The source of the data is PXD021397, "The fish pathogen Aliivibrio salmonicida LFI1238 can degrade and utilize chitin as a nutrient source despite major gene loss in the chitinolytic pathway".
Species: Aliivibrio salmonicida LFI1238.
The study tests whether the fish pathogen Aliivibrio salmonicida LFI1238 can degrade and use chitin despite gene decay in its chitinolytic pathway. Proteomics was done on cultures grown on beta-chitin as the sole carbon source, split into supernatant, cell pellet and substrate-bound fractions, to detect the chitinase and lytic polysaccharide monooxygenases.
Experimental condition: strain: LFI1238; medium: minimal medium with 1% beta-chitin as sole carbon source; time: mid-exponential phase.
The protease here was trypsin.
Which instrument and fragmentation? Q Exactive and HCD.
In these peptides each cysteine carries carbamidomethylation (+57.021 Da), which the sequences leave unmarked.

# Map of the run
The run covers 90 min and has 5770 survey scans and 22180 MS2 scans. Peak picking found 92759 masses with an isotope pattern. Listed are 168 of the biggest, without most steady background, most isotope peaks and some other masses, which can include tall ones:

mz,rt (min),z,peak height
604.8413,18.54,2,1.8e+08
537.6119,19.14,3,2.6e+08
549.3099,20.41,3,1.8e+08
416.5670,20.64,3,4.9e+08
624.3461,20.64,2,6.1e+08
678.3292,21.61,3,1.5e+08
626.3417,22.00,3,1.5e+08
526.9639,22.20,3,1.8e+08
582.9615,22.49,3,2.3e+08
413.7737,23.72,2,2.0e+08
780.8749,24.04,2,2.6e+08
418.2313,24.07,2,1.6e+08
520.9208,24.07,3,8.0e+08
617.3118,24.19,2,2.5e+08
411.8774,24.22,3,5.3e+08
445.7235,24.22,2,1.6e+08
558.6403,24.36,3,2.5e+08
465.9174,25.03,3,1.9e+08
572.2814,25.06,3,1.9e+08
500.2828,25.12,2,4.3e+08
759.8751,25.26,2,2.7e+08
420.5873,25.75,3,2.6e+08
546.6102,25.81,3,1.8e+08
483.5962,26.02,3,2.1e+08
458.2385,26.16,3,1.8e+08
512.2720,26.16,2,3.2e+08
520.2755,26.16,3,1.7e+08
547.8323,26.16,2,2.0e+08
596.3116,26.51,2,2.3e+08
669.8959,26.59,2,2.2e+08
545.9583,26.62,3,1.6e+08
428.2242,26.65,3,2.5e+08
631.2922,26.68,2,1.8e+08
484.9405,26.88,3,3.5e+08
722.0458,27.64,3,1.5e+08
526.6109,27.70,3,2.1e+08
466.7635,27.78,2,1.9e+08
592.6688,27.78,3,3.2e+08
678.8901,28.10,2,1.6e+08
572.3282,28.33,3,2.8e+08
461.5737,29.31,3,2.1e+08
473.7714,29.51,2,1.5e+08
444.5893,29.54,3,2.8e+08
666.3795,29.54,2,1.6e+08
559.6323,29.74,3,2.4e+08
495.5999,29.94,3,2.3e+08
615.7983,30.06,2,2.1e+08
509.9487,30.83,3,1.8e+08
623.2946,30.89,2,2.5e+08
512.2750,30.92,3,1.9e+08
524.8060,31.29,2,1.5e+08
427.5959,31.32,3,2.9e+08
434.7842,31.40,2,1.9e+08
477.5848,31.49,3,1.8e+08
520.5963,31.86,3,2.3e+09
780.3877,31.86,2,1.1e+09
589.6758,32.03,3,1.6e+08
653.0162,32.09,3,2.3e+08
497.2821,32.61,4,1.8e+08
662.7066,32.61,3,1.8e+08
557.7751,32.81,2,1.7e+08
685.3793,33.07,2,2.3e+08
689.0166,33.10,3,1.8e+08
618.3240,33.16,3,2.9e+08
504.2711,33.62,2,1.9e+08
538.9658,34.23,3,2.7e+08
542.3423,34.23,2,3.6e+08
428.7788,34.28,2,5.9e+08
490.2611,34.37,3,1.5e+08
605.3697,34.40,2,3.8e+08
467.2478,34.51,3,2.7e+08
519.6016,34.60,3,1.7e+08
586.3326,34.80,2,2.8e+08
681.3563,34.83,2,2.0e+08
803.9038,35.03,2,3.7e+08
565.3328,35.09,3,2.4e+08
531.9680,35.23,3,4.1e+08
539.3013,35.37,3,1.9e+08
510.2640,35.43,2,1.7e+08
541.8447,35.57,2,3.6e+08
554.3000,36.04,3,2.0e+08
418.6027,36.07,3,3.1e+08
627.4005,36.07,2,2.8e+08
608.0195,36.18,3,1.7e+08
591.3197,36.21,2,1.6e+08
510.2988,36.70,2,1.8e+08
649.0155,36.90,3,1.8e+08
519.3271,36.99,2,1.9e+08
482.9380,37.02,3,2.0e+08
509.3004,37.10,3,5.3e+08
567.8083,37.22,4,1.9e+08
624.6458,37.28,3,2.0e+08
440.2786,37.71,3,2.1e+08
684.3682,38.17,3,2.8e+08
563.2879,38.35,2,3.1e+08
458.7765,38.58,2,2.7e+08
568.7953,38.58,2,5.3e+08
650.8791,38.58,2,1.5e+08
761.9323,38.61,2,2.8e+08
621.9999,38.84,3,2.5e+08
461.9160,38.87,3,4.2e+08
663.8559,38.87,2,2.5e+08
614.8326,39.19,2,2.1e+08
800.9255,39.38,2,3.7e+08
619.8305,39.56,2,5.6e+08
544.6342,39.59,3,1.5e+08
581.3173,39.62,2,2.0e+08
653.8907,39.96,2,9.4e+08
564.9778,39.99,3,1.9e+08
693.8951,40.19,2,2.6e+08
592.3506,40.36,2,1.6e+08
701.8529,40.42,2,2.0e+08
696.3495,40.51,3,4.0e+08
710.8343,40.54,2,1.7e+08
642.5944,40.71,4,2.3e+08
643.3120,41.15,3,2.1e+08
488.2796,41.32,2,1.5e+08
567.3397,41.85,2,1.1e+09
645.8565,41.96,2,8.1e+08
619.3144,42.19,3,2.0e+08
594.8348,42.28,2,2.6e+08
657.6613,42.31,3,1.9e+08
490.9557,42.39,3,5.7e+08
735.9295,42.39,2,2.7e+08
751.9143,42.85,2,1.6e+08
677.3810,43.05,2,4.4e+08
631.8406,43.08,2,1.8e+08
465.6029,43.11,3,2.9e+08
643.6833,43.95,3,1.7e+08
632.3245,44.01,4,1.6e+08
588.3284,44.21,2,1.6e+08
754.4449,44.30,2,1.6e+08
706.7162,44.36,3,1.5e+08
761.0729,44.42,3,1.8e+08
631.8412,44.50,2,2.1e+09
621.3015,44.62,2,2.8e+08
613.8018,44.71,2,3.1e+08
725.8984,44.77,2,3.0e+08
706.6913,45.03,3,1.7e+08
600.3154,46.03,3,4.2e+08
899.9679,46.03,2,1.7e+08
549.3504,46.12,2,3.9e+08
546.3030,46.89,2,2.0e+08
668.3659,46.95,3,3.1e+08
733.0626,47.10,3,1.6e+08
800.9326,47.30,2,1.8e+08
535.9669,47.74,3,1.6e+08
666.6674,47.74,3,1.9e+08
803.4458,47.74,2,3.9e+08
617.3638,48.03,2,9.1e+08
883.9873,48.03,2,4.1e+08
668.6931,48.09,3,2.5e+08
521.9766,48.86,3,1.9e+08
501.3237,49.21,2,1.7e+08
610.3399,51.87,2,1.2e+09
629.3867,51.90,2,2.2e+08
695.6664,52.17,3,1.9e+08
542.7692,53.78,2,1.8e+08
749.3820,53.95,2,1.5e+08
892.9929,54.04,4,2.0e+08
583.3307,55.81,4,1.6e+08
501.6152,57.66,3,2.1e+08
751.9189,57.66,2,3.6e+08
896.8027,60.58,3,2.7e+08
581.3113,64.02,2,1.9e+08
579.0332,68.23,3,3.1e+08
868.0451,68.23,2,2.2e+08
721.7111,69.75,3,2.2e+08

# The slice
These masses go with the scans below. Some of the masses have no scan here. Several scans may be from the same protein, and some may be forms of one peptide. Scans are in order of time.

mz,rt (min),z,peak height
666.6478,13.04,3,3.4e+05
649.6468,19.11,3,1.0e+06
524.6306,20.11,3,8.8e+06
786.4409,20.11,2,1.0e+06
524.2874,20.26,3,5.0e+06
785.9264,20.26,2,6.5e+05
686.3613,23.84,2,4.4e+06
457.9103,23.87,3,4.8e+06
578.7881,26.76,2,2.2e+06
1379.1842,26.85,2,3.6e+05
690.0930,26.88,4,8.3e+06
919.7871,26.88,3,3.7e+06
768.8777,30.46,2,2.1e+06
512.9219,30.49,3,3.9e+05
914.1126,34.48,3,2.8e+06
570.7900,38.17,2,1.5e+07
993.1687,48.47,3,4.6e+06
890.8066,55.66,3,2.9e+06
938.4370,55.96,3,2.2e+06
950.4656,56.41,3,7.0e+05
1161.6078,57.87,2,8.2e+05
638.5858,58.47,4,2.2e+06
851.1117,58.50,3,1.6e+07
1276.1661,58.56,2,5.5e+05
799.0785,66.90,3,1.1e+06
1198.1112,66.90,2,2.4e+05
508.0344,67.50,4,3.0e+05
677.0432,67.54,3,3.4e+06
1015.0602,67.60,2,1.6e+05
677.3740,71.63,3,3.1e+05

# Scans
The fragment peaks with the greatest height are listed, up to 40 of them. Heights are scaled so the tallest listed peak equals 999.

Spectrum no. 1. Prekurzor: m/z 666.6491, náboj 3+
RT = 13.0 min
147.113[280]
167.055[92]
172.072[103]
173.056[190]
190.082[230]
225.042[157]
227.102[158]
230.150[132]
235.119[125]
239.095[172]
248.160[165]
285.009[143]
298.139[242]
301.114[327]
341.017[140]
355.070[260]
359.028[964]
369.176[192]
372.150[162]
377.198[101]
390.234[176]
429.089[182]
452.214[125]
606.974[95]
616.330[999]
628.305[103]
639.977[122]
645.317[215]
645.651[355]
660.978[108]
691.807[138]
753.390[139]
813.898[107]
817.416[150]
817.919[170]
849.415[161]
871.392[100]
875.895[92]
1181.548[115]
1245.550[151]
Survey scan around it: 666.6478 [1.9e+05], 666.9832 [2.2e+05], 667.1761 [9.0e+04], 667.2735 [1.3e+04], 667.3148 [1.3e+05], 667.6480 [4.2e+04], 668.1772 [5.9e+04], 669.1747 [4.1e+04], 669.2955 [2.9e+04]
Peak labels:
ion	m/z
y1	147.113
b2	173.056
int(PE)	227.102
y2-H2O	230.150
int(HP)	235.119
y2	248.160
int(PEA)	298.139
b3	301.114
int(PEAA)	369.176
b4	372.150
y7^2	377.198
y4	390.234
y6	616.330
y17^3	628.305
precursor-CH4SO^3	645.317
precursor-CH4SO^3 iso1	645.651
precursor-NH3^3	660.978
b12^2	691.807
y7	753.390
y14^2	813.898
y15-CH4SO^2	817.416
y15-CH4SO^2 iso1	817.919
y15^2	849.415
b8	871.392
b16^2	875.895
b11-CH4SO	1181.548
b11	1245.550
First choice: DGQAVERDNM(ox)LHPEAATK (prob. 99%)
Protein: Pyruvate dehydrogenase E1 component (aceE, B6ELF6)

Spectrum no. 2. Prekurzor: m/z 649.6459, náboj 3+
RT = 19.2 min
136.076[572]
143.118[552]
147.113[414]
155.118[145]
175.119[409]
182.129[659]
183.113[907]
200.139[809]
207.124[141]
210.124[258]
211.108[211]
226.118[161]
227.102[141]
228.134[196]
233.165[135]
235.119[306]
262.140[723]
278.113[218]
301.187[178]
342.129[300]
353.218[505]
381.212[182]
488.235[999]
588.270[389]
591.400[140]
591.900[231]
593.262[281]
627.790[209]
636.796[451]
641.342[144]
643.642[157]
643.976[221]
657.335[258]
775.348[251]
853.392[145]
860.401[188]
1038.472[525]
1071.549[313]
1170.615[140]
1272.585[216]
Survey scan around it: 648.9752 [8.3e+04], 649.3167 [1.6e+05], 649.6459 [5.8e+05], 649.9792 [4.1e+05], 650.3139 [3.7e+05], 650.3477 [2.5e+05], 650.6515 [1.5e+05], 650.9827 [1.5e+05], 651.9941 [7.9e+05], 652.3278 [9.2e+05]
Peak labels:
ion	m/z
Y immonium	136.076
y1	147.113
a2	200.139
int(PH-CO)	207.124
b2-H2O	210.124
b2-NH3	211.108
int(PE)	227.102
b2	228.134
int(PH)	235.119
y2	262.140
int(YN)	278.113
int(PED)	342.129
b4-NH3	381.212
y4	488.235
y10^2	588.270
y11-H2O^2	627.790
y11^2	636.796
precursor-H2O^3	643.642
precursor-NH3^3	643.976
b6-H2O	657.335
y13^2	775.348
y7	853.392
y15^2	860.401
y9	1038.472
y11	1272.585
First choice: QVGIYNPHGQTYTPEDK (prob. 99%)
Protein: Pyruvate dehydrogenase E1 component (aceE, B6ELF6)

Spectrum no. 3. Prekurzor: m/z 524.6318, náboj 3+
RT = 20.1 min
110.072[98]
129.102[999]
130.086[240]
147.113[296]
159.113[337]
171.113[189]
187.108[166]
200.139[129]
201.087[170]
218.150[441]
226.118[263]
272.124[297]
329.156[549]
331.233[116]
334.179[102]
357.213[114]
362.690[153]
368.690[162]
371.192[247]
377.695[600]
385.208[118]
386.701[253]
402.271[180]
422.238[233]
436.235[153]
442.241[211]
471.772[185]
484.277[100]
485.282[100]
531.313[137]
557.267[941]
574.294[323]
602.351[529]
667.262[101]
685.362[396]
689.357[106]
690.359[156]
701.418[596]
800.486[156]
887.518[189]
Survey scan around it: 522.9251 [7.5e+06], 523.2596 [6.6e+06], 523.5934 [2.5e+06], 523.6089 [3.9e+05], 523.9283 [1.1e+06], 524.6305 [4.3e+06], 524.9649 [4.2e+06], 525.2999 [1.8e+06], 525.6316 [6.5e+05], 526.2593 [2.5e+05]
Peak labels:
ion	m/z
y1-H2O	129.102
y1-NH3	130.086
y1	147.113
int(SV-CO)	159.113
int(VA)	171.113
int(SV)	187.108
y2-H2O	200.139
int(AE)	201.087
y2	218.150
int(AEA)	272.124
b3	329.156
y3	331.233
b6-H2O^2	334.179
int(IDK)	357.213
int(VAEA)	371.192
b7-H2O^2	377.695
int(AEAI)	385.208
b7^2	386.701
y4	402.271
b8^2	436.235
b4	442.241
y5	531.313
b5	557.267
y6	602.351
b6	685.362
y7	701.418
y8	800.486
y9	887.518
First choice: RGDIDKSVVAEAIAK (prob. 99%)
Protein: Pyruvate dehydrogenase E1 component (aceE, B6ELF6)

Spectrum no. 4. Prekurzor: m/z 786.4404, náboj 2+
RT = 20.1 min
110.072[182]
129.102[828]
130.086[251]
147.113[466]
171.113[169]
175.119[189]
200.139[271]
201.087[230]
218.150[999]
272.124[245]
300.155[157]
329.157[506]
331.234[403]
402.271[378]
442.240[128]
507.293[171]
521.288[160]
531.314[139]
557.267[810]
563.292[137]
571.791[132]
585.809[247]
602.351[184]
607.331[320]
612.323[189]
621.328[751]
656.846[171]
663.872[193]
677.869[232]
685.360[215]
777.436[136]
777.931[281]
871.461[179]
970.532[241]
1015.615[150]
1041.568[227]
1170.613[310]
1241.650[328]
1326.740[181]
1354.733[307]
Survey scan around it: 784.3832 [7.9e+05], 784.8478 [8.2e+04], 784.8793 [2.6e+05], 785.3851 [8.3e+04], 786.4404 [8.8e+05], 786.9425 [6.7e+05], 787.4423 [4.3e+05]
The same neutral mass as scan 3, in a different charge state and at about the same time. The peaks in common include that scan's b5, b6, y1, y2, y3, y4, y5 and y6.
Peak labels:
ion	m/z
y1-H2O	129.102
y1-NH3	130.086
y1	147.113
int(VA)	171.113
y2-H2O	200.139
int(AE)	201.087
y2	218.150
int(AEA)	272.124
int(VAE)	300.155
b3	329.157
y3	331.234
y4	402.271
b4	442.240
b10^2	521.288
y5	531.314
b5	557.267
b11^2	585.809
y6	602.351
b12-H2O^2	612.323
b12^2	621.328
b13^2	677.869
b6	685.360
precursor-H2O^2	777.436
precursor-NH3^2	777.931
b8	871.461
b9	970.532
y10	1015.615
b10	1041.568
b11	1170.613
b12	1241.650
a13	1326.740
b13	1354.733
First choice: RGDIDKSVVAEAIAK (prob. 99%)
Protein: Pyruvate dehydrogenase E1 component (aceE, B6ELF6)

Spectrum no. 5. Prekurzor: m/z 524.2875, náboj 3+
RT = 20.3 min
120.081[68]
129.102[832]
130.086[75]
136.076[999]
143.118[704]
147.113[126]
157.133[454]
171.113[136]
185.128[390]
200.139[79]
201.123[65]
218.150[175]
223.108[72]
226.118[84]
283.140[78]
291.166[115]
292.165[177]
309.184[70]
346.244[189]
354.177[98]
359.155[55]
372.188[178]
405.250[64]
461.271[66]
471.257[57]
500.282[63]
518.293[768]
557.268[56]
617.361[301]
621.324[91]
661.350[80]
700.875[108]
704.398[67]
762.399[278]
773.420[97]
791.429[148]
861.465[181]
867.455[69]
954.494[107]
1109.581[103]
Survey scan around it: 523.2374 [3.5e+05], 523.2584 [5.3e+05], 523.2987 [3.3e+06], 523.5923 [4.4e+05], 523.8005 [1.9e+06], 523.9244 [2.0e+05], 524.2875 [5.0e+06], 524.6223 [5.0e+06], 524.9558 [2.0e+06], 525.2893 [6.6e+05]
Peak labels:
ion	m/z
y1-H2O	129.102
y1-NH3	130.086
Y immonium	136.076
a2	143.118
y1	147.113
b2	171.113
y2-H2O	200.139
y2-NH3	201.123
y2	218.150
int(YK)	292.165
y6^2	309.184
y3	346.244
int(GDKA)	372.188
int(IYK)	405.250
y4	461.271
y5-H2O	500.282
y5	518.293
y6	617.361
y12^2	700.875
b6	704.398
b7-H2O	773.420
b7	791.429
y8	867.455
b8	954.494
y10	1109.581
First choice: GIYKLESYVGDKAK (prob. 99%)
Protein: Pyruvate dehydrogenase E1 component (aceE, B6ELF6)

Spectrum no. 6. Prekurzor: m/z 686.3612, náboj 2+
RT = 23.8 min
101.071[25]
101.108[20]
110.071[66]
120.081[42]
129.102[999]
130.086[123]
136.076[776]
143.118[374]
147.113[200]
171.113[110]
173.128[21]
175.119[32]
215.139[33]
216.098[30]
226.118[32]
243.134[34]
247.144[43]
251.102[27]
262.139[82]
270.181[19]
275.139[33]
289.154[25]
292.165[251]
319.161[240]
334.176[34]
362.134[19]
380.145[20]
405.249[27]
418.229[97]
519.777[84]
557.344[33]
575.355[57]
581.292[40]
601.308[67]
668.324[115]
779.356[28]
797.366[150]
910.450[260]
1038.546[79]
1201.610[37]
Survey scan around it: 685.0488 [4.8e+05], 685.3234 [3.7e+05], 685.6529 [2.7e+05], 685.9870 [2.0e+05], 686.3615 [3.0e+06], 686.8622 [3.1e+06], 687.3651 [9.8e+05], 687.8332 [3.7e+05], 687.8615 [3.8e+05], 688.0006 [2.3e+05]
Relative to scan 5, this peptide measures about 199.13 Da lighter. Recurring here: scan 5's b2 and y1. Moved by the same mass: that scan's y4 to 262.139 (y2 here), y5 to 319.161 (y3 here), y6 to 418.229 (y4 here), y8 to 668.324 (y6 here), y10 to 910.450 (y8 here).
Peak labels:
ion	m/z
K immonium	101.108
y1-H2O	129.102
y1-NH3	130.086
Y immonium	136.076
a2	143.118
y1	147.113
b2	171.113
int(LE-CO)	215.139
int(LE)	243.134
int(SY)	251.102
y2	262.139
int(YK)	292.165
y3	319.161
b3	334.176
int(ESY-H2O)	362.134
int(ESY)	380.145
int(IYK)	405.249
y4	418.229
y9^2	519.777
b5-H2O	557.344
b5	575.355
y5	581.292
y10^2	601.308
y6	668.324
y7-H2O	779.356
y7	797.366
y8	910.450
y9	1038.546
y10	1201.610
First choice: GIYKLESYVGDK (prob. 99%)
Protein: Pyruvate dehydrogenase E1 component (aceE, B6ELF6)

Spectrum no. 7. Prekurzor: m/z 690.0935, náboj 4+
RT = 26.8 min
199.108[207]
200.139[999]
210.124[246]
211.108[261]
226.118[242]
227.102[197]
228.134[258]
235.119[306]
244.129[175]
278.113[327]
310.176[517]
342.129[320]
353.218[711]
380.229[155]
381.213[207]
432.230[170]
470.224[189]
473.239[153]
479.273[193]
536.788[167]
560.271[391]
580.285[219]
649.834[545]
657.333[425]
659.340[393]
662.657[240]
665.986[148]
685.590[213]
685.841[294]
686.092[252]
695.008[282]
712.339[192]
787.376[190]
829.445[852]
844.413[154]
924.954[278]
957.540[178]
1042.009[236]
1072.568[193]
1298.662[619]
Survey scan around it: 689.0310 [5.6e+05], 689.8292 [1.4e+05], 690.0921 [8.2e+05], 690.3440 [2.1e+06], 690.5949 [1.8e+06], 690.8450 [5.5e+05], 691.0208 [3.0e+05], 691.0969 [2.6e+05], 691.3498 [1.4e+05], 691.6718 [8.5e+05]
Against scan 2, this peptide measures about 810.43 Da heavier. Recurring here: scan 2's b2. Moved by the same mass, divided by the ion's charge: that scan's y1 to 957.540 (y8 here), y2 to 1072.568 (y9 here), y4 to 1298.662 (y11 here), y11^2 to 1042.009 (y18^2 here).
Peak labels:
ion	m/z
int(TP)	199.108
a2	200.139
b2-H2O	210.124
b2-NH3	211.108
int(PE)	227.102
b2	228.134
int(PH)	235.119
int(DK)	244.129
int(YN)	278.113
y2	310.176
int(PED)	342.129
b4-H2O	380.229
b4-NH3	381.213
int(PEDK)	470.224
y3	473.239
y8^2	479.273
y9^2	536.788
y4	560.271
y11^2	649.834
b6-H2O	657.333
y5	659.340
precursor-H2O^4	685.590
precursor-NH3^4	685.841
precursor-NH3^4 iso1	686.092
y18^3	695.008
y20^3	787.376
y7	829.445
y16^2	924.954
y8	957.540
y18^2	1042.009
y9	1072.568
y11	1298.662
First choice: QVGIYNPHGQTYTPEDKGIVSYYK (prob. 99%)
Protein: Pyruvate dehydrogenase E1 component (aceE, B6ELF6)

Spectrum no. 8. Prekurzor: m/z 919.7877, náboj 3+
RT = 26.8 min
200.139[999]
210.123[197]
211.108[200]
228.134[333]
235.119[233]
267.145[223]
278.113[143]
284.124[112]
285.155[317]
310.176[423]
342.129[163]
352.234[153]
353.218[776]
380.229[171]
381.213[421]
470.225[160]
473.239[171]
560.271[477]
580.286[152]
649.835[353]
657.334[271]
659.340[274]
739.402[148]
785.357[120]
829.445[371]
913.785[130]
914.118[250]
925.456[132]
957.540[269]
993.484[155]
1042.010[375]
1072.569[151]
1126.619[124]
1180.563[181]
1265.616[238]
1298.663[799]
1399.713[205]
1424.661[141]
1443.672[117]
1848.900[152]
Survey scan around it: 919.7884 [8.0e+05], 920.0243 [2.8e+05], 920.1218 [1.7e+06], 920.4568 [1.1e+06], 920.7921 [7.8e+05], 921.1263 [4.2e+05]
The same neutral mass as scan 7, at another charge and at about the same time. The peaks in common include scan 7's y4, y5, y7, y8, y9, y11, y11^2 and y18^2.
Peak labels:
ion	m/z
a2	200.139
b2-H2O	210.123
b2-NH3	211.108
b2	228.134
int(PH)	235.119
b3-H2O	267.145
int(YN)	278.113
b3	285.155
y2	310.176
int(PED)	342.129
b4-H2O	380.229
b4-NH3	381.213
int(PEDK)	470.225
y3	473.239
y4	560.271
y11^2	649.835
b6-H2O	657.334
y5	659.340
y7	829.445
precursor-H2O^3	913.785
precursor-NH3^3	914.118
y8	957.540
y18^2	1042.010
y9	1072.569
y20^2	1180.563
y22^2	1265.616
y11	1298.663
y12	1399.713
y16	1848.900
First choice: QVGIYNPHGQTYTPEDKGIVSYYK (prob. 99%)
Protein: Pyruvate dehydrogenase E1 component (aceE, B6ELF6)

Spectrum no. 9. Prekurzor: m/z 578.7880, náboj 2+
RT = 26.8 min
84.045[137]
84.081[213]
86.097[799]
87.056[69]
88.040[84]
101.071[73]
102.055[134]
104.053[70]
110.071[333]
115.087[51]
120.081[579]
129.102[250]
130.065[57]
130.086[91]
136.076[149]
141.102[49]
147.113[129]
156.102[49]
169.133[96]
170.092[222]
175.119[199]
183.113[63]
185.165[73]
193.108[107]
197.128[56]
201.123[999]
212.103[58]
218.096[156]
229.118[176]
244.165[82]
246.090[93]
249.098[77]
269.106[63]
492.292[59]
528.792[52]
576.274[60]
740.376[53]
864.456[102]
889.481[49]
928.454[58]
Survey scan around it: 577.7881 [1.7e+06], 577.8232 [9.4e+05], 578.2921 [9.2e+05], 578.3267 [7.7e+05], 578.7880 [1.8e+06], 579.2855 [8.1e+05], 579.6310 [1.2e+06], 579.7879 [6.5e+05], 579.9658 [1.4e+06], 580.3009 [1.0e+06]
Peak labels:
ion	m/z
L/I immonium	86.097
a1	88.040
M immonium	104.053
F immonium	120.081
y1	175.119
a2	201.123
b2	229.118
y4	492.292
y6	740.376
y8-CH4SO	864.456
y8	928.454
First choice: DISTTM(ox)AFVR (prob. 90%)
Protein: Pyruvate dehydrogenase E1 component (aceE, B6ELF6)

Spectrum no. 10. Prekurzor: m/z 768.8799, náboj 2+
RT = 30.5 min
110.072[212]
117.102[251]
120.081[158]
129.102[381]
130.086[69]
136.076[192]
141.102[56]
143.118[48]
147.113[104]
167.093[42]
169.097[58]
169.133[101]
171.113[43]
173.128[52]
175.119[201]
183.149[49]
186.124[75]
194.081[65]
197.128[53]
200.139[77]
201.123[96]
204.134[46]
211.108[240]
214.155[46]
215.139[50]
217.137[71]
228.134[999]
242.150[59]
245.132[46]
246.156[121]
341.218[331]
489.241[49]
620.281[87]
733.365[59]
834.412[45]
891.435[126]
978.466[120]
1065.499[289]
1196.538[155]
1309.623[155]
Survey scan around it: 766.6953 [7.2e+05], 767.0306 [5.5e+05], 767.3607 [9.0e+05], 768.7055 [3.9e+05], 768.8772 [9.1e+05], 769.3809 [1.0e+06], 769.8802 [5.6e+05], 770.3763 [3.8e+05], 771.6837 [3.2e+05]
Peak labels:
ion	m/z
y1	175.119
int(TI-H2O)	197.128
a2	200.139
b2-NH3	211.108
int(QL-CO)	214.155
int(TI)	215.139
int(LM-CO)	217.137
b2	228.134
int(QL)	242.150
int(LM)	245.132
y2	246.156
b3	341.218
y4	489.241
y5	620.281
y6	733.365
y7	834.412
y8	891.435
y9	978.466
y10	1065.499
y11	1196.538
y12	1309.623
First choice: VQLMSSGTIMNEAR (prob. 99%)
Protein: Pyruvate dehydrogenase E1 component (aceE, B6ELF6)

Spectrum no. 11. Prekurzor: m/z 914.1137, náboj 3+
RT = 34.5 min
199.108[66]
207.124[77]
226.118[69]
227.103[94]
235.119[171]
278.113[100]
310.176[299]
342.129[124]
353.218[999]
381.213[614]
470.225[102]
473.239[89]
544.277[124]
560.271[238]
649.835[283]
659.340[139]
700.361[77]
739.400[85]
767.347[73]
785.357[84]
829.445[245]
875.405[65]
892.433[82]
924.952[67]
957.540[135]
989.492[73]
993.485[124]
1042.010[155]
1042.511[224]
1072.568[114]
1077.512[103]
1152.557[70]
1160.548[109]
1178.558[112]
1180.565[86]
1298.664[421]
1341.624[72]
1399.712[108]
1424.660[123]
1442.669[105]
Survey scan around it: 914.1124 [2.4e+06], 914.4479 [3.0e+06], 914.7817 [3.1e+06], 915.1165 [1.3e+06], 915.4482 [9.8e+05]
Against scan 8, the neutral mass is about 17.02 Da lighter. Recurring here: scan 8's y7, y8, y9, y11, y11^2, y12, y18^2 and y20^2.
Peak labels:
ion	m/z
int(TP)	199.108
int(PH-CO)	207.124
int(PE)	227.103
int(PH)	235.119
int(YN)	278.113
y2	310.176
int(PED)	342.129
a4	353.218
b4	381.213
int(PEDK)	470.225
y3	473.239
b5	544.277
y4	560.271
y11^2	649.835
y5	659.340
y12^2	700.361
y7	829.445
b8-NH3	875.405
b8	892.433
y16^2	924.952
y8	957.540
y17^2	993.485
y18^2	1042.010
y18^2 iso1	1042.511
y9	1072.568
b10	1077.512
b11-H2O	1160.548
b11	1178.558
y20^2	1180.565
y11	1298.664
b12	1341.624
y12	1399.712
b13-H2O	1424.660
b13	1442.669
First choice: (pyro)-QVGIYNPHGQTYTPEDKGIVSYYK (prob. 99%)
Protein: Pyruvate dehydrogenase E1 component (aceE, B6ELF6)

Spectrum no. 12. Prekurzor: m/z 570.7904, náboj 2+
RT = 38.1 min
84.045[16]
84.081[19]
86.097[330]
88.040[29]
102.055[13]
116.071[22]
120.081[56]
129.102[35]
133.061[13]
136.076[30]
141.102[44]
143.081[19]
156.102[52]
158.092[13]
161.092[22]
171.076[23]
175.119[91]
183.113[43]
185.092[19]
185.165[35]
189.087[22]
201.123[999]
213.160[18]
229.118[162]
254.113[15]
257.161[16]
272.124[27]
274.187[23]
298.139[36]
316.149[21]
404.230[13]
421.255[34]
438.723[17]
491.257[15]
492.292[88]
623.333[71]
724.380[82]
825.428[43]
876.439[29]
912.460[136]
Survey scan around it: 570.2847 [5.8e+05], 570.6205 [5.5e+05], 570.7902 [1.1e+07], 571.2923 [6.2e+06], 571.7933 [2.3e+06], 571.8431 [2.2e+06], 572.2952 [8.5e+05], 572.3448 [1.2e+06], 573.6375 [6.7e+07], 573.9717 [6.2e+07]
Relative to scan 9, the neutral mass is about 16.00 Da lighter. The peaks in common include that scan's b2, y1 and y4. Moved by the same mass: scan 9's y6 to 724.380, y8 to 912.460.
Peak labels:
ion	m/z
L/I immonium	86.097
a1	88.040
F immonium	120.081
y1-NH3	158.092
int(ST-CO)	161.092
int(ST-H2O)	171.076
y1	175.119
int(ST)	189.087
a2	201.123
b2	229.118
y2-NH3	257.161
y2	274.187
b3-H2O	298.139
b3	316.149
y3-NH3	404.230
y3	421.255
y4	492.292
y5	623.333
y6	724.380
y7	825.428
y8	912.460
First choice: DISTTMAFVR (prob. 99%)
Protein: Pyruvate dehydrogenase E1 component (aceE, B6ELF6)

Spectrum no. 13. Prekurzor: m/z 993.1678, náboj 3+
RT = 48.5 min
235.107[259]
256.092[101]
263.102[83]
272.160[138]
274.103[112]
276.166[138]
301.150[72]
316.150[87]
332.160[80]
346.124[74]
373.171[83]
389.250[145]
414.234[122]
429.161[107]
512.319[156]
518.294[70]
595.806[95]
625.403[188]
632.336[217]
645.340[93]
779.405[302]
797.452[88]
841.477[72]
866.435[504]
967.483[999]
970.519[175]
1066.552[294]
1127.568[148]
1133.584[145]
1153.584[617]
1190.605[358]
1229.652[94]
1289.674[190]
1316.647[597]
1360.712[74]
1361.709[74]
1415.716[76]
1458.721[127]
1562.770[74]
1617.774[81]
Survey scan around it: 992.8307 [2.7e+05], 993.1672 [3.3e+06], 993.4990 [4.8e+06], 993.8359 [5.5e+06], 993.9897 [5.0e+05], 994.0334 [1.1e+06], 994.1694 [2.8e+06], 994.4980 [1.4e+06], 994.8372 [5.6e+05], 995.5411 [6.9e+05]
Peak labels:
ion	m/z
int(SF)	235.107
int(ASD-H2O)	256.092
int(ASD)	274.103
y2	276.166
int(SEE)	346.124
int(VASD)	373.171
y3	389.250
b5	512.319
y4	518.294
b11^2	595.806
b6	625.403
y5	632.336
b12^2	645.340
y6	779.405
b8	841.477
y7	866.435
y8	967.483
b9	970.519
y9	1066.552
b10	1133.584
y10	1153.584
b11	1190.605
b12	1289.674
y11	1316.647
b13	1360.712
b13 iso1	1361.709
y12	1415.716
b15	1562.770
y14	1617.774
First choice: KAAQILSEEYGVASDVYSVTSFNELTR (prob. 99%)
Protein: Pyruvate dehydrogenase E1 component (aceE, B6ELF6)

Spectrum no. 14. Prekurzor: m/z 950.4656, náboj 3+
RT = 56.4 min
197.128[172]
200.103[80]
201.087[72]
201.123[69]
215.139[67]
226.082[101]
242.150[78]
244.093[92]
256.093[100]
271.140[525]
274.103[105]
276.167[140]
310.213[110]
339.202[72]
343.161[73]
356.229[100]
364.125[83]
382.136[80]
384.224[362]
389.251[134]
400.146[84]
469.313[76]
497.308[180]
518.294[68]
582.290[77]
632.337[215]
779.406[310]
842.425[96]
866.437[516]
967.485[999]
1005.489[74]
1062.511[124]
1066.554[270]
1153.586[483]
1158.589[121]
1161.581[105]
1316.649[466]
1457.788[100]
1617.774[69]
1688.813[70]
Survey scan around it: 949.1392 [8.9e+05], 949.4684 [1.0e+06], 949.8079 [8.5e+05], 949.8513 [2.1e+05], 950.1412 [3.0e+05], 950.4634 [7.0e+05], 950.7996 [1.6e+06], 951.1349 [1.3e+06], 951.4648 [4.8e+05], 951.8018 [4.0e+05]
Relative to scan 13, the neutral mass is about 128.11 Da lighter. Recurring here: that scan's y5, y6, y7, y8, y9, y10, y11 and y14. Moved by the same mass: that scan's b6 to 497.308 (b5 here), b9 to 842.425 (b8 here), b10 to 1005.489 (b9 here), b11 to 1062.511 (b10 here), b12 to 1161.581 (b11 here).
Peak labels:
ion	m/z
int(LT-H2O)	197.128
int(AQ)	200.103
int(LS)	201.123
int(LT)	215.139
int(NE-H2O)	226.082
int(QI)	242.150
int(NE)	244.093
int(ASD-H2O)	256.093
b3	271.140
int(ASD)	274.103
y2	276.167
a4	356.229
b4	384.224
y3	389.251
a5	469.313
b5	497.308
y4	518.294
y5	632.337
y6	779.406
b8	842.425
y7	866.437
y8	967.485
b9	1005.489
b10	1062.511
y9	1066.554
y10	1153.586
b11	1161.581
y11	1316.649
y14	1617.774
y15	1688.813
First choice: AAQILSEEYGVASDVYSVTSFNELTR (prob. 99%)
Protein: Pyruvate dehydrogenase E1 component (aceE, B6ELF6)

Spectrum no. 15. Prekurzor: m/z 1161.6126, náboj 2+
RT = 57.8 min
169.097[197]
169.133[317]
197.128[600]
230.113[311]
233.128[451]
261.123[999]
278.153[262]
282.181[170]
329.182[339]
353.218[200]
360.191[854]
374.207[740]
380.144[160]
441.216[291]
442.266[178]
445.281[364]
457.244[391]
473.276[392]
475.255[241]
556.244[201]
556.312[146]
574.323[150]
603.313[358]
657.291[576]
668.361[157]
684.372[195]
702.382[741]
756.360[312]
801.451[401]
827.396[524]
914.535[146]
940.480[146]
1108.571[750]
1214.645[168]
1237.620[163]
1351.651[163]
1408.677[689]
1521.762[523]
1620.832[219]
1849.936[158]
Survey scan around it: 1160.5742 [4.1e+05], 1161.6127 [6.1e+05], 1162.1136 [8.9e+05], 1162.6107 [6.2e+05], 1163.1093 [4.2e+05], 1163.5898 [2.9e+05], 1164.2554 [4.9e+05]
Peak labels:
ion	m/z
int(PA)	169.097
a2	169.133
b2	197.128
int(TQ)	230.113
y2-NH3	261.123
y2	278.153
int(PAI)	282.181
int(TQV)	329.182
int(PAIA)	353.218
b3	360.191
int(PYI)	374.207
int(TDY)	380.144
y3	441.216
int(ITQV)	442.266
a4	445.281
b4	473.276
int(PYIT)	475.255
y4	556.244
b5-H2O	556.312
b5	574.323
int(PYITQ)	603.313
y5	657.291
b6-H2O	684.372
b6	702.382
y6	756.360
b7	801.451
y7	827.396
b8	914.535
y8	940.480
y10	1108.571
b11	1214.645
y11	1237.620
y12	1351.651
y13	1408.677
y14	1521.762
y15	1620.832
y17	1849.936
First choice: VPYITQVLGNEPAIAVTDYMK (prob. 99%)
Protein: Pyruvate dehydrogenase E1 component (aceE, B6ELF6)

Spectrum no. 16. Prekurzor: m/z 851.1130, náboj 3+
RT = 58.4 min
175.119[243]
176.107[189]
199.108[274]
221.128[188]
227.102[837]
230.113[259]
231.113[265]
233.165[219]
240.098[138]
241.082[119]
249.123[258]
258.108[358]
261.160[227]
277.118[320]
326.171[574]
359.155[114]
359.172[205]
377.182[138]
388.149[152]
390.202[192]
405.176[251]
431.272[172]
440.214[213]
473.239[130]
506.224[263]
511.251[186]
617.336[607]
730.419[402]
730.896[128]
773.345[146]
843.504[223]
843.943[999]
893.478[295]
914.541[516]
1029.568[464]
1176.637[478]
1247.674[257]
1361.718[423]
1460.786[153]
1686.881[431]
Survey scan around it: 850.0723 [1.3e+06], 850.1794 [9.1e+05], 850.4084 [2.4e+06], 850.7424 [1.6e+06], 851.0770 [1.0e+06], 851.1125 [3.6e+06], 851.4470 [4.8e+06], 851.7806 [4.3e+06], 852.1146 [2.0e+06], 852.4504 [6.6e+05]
Peak labels:
ion	m/z
y1	175.119
int(PE-CO)	199.108
a2	221.128
int(PE)	227.102
int(TQ)	230.113
b2-H2O	231.113
int(FI-CO)	233.165
int(QE-H2O)	240.098
b2	249.123
int(QE)	258.108
int(FI)	261.160
int(EF)	277.118
int(VPE)	326.171
int(TQE)	359.155
b3-H2O	359.172
b3	377.182
int(EFI)	390.202
int(QEF)	405.176
y3	431.272
int(PEVN)	440.214
b4	506.224
int(PEVNA)	511.251
y5	617.336
y6	730.419
y13^2	730.896
y7	843.504
y15^2	843.943
y16^2	893.478
y8	914.541
y9	1029.568
y10	1176.637
y11	1247.674
y12	1361.718
y13	1460.786
y15	1686.881
First choice: FTQEFIVPEVNAFDALLGEQKR (prob. 99%)
Protein: Pyruvate dehydrogenase E1 component (aceE, B6ELF6)

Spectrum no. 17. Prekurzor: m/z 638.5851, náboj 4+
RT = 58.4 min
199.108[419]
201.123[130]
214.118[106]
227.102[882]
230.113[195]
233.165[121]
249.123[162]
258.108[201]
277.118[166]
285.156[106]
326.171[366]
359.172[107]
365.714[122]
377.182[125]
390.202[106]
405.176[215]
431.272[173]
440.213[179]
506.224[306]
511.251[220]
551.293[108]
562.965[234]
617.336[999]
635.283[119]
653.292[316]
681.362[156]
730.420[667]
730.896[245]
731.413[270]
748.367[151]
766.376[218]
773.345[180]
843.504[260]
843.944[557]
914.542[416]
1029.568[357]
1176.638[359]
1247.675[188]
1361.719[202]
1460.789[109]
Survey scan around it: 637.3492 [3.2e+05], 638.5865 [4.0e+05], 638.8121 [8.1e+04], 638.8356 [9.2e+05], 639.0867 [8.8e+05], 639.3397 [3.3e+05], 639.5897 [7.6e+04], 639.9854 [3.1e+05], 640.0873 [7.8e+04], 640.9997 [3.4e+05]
The same neutral mass as scan 16, at another charge and at about the same time. Recurring here: that scan's y8, y9, y10, y11, y12, y13, y13^2 and y15^2.
Peak labels:
ion	m/z
int(PE-CO)	199.108
int(VN)	214.118
int(PE)	227.102
int(TQ)	230.113
b2	249.123
int(QE)	258.108
int(EF)	277.118
int(VNA)	285.156
int(VPE)	326.171
b3-H2O	359.172
y6^2	365.714
b3	377.182
int(EFI)	390.202
int(QEF)	405.176
y3	431.272
int(PEVN)	440.213
b4	506.224
int(PEVNA)	511.251
y15^3	562.965
y5	617.336
b5-H2O	635.283
b5	653.292
y12^2	681.362
y6	730.420
y13^2	730.896
b6-H2O	748.367
b6	766.376
y7	843.504
y15^2	843.944
y8	914.542
y9	1029.568
y10	1176.638
y11	1247.675
y12	1361.719
y13	1460.789
First choice: FTQEFIVPEVNAFDALLGEQKR (prob. 99%)
Protein: Pyruvate dehydrogenase E1 component (aceE, B6ELF6)

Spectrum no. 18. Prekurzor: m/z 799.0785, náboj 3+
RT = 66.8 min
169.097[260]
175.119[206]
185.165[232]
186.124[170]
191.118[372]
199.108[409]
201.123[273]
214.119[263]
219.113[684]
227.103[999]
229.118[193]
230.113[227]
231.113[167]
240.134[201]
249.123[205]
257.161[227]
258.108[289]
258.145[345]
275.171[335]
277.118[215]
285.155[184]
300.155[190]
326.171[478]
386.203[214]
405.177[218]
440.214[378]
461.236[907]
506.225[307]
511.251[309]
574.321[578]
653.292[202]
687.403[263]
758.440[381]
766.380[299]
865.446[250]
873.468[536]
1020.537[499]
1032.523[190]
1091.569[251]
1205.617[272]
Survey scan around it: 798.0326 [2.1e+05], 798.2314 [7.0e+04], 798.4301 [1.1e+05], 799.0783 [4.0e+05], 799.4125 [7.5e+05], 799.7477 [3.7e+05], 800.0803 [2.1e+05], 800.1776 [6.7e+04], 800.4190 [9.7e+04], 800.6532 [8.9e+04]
Compared with scan 17, the neutral mass is about 156.10 Da lighter. Recurring here: that scan's b2, b4, b5 and b6. Shifted by that mass: scan 17's y3 to 275.171 (y2 here), y5 to 461.236 (y4 here), y6 to 574.321 (y5 here), y7 to 687.403 (y6 here), y8 to 758.440 (y7 here).
Peak labels:
ion	m/z
int(VN-CO)	186.124
int(AF-CO)	191.118
int(PE-CO)	199.108
int(EV-CO)	201.123
int(VN)	214.119
int(AF)	219.113
int(PE)	227.103
int(EV)	229.118
int(TQ)	230.113
b2-H2O	231.113
b2	249.123
y2-H2O	257.161
int(QE)	258.108
y2-NH3	258.145
y2	275.171
int(EF)	277.118
int(VNA)	285.155
int(DAL)	300.155
int(VPE)	326.171
y3-H2O	386.203
int(QEF)	405.177
int(PEVN)	440.214
y4	461.236
b4	506.225
int(PEVNA)	511.251
y5	574.321
b5	653.292
y6	687.403
y7	758.440
b6	766.380
b7	865.446
y8	873.468
y9	1020.537
y10	1091.569
y11	1205.617
First choice: FTQEFIVPEVNAFDALLGEQK (prob. 99%)
Protein: Pyruvate dehydrogenase E1 component (aceE, B6ELF6)

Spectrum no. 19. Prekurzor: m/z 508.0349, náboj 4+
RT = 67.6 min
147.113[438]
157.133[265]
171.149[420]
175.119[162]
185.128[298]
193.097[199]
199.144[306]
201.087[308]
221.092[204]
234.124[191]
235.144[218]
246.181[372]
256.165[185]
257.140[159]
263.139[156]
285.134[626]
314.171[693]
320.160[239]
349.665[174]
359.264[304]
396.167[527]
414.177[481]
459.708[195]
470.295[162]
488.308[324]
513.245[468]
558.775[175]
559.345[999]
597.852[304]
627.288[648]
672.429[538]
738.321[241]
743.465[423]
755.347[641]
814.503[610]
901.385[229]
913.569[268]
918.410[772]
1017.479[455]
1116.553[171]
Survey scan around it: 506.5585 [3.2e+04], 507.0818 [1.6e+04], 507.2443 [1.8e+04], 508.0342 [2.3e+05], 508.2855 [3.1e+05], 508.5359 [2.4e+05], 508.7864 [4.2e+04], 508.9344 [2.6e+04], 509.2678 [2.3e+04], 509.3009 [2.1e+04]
Peak labels:
ion	m/z
y1	147.113
int(AL-CO)	157.133
int(VV-CO)	171.149
int(AL)	185.128
int(GY-CO)	193.097
int(VV)	199.144
int(AE)	201.087
int(GY)	221.092
int(YV-CO)	235.144
y2	246.181
int(AAL)	256.165
a2	257.140
int(YV)	263.139
b2	285.134
int(LAE)	314.171
int(GYV)	320.160
b6^2	349.665
y3	359.264
b3-H2O	396.167
b3	414.177
b8^2	459.708
y4-H2O	470.295
y4	488.308
b4	513.245
b10^2	558.775
y5	559.345
b5	627.288
y6	672.429
b7-NH3	738.321
y7	743.465
b7	755.347
y8	814.503
b8-NH3	901.385
y9	913.569
b8	918.410
b9	1017.479
b10	1116.553
First choice: HFEVNAGYVVVAALAELVK (prob. 99%)
Protein: Pyruvate dehydrogenase E1 component (aceE, B6ELF6)

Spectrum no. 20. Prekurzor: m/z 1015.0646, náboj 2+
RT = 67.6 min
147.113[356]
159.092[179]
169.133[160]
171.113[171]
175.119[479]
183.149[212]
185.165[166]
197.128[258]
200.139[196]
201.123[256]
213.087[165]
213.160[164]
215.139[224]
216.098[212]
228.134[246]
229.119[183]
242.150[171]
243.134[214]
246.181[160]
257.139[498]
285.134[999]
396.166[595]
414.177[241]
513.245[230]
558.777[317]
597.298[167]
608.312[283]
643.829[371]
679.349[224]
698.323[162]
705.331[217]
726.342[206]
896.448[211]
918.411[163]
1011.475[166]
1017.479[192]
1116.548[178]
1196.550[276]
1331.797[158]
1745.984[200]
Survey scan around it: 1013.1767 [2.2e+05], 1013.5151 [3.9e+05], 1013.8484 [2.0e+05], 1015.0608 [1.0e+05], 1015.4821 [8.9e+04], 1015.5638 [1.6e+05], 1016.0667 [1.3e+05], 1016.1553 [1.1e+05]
The same neutral mass as scan 19, at another charge and at about the same time. Recurring here: scan 19's b3, b4, b8, b9, b10, b10^2, y1 and y2.
Peak labels:
ion	m/z
y1	147.113
int(VA)	171.113
int(LV-CO)	185.165
int(EV-CO)	201.123
int(LV)	213.160
int(EL-CO)	215.139
int(EV)	229.119
int(VAA)	242.150
int(EL)	243.134
y2	246.181
a2	257.139
b2	285.134
b3-H2O	396.166
b3	414.177
b4	513.245
b10^2	558.777
b11^2	608.312
b12^2	643.829
b13^2	679.349
b6	698.323
b8	918.411
b9	1017.479
b10	1116.548
y13	1331.797
First choice: HFEVNAGYVVVAALAELVK (prob. 99%)
Protein: Pyruvate dehydrogenase E1 component (aceE, B6ELF6)

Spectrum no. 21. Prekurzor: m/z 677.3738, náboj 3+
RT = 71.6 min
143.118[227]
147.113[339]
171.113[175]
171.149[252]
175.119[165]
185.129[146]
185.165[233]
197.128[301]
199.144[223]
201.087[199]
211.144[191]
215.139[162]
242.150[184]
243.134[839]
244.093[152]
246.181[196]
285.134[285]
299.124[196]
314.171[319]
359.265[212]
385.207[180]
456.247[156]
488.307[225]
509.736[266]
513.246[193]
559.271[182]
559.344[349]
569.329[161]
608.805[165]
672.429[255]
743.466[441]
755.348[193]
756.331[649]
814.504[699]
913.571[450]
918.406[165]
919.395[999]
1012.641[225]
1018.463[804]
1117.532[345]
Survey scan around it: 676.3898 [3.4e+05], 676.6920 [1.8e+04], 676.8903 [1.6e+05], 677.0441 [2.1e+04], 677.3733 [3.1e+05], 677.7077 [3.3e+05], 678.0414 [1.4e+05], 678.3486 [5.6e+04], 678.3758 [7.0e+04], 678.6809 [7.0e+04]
Relative to scan 20, the neutral mass is about 0.98 Da heavier. Shared peaks include scan 20's b2, b4, y1 and y2. Moved by the same mass, divided by the ion's charge: scan 20's b8 to 919.395, b9 to 1018.463, b10 to 1117.532, b10^2 to 559.271, b11^2 to 608.805.
Peak labels:
ion	m/z
int(VA-CO)	143.118
y1	147.113
int(VA)	171.113
int(VV-CO)	171.149
int(AL)	185.129
int(VV)	199.144
int(AE)	201.087
int(EL-CO)	215.139
int(VAA)	242.150
int(EL)	243.134
int(N(deam)AG)	244.093
y2	246.181
b2	285.134
int(LAE)	314.171
y3	359.265
int(ALAE)	385.207
y4	488.307
b9^2	509.736
b4	513.246
b10^2	559.271
y5	559.344
b11^2	608.805
y6	672.429
y7	743.466
b7	756.331
y8	814.504
y9	913.571
b8	919.395
y10	1012.641
b9	1018.463
b10	1117.532
First choice: HFEVN(deam)AGYVVVAALAELVK (prob. 90%)
Protein: Pyruvate dehydrogenase E1 component (aceE, B6ELF6)

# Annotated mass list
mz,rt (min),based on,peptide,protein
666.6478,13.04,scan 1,DGQAVERDNM(ox)LHPEAATK,aceE
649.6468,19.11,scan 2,QVGIYNPHGQTYTPEDK,aceE
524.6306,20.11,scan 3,RGDIDKSVVAEAIAK,aceE
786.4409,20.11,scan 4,RGDIDKSVVAEAIAK,aceE
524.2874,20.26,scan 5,GIYKLESYVGDKAK,aceE
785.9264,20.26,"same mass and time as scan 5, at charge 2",GIYKLESYVGDKAK,aceE
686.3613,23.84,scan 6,GIYKLESYVGDK,aceE
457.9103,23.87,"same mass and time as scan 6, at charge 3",GIYKLESYVGDK,aceE
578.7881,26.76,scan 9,DISTTM(ox)AFVR,aceE
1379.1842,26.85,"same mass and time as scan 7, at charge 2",QVGIYNPHGQTYTPEDKGIVSYYK,aceE
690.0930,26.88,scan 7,QVGIYNPHGQTYTPEDKGIVSYYK,aceE
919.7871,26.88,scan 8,QVGIYNPHGQTYTPEDKGIVSYYK,aceE
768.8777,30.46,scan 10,VQLMSSGTIMNEAR,aceE
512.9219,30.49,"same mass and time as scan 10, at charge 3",VQLMSSGTIMNEAR,aceE
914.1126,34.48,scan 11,(pyro)-QVGIYNPHGQTYTPEDKGIVSYYK,aceE
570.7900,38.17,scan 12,DISTTMAFVR,aceE
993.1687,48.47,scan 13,KAAQILSEEYGVASDVYSVTSFNELTR,aceE
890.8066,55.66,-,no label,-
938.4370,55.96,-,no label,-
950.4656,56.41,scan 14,AAQILSEEYGVASDVYSVTSFNELTR,aceE
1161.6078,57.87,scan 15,VPYITQVLGNEPAIAVTDYMK,aceE
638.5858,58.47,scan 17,FTQEFIVPEVNAFDALLGEQKR,aceE
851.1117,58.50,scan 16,FTQEFIVPEVNAFDALLGEQKR,aceE
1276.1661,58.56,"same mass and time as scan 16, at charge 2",FTQEFIVPEVNAFDALLGEQKR,aceE
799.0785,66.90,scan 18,FTQEFIVPEVNAFDALLGEQK,aceE
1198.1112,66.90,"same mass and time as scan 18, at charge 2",FTQEFIVPEVNAFDALLGEQK,aceE
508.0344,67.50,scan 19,HFEVNAGYVVVAALAELVK,aceE
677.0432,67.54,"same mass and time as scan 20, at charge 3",HFEVNAGYVVVAALAELVK,aceE
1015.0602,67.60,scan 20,HFEVNAGYVVVAALAELVK,aceE
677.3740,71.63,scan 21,HFEVN(deam)AGYVVVAALAELVK,aceE

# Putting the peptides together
- Scans 1, 2, 3, 4, 5, 6, 7, 8, 9, 10, 11, 12, 13, 14, 15, 16, 17, 18, 19, 20 and 21: 14 peptides of Pyruvate dehydrogenase E1 component (aceE, B6ELF6). These scans cover residues 470-501, 535-558, 713-806 and 841-874 of its 887 residues.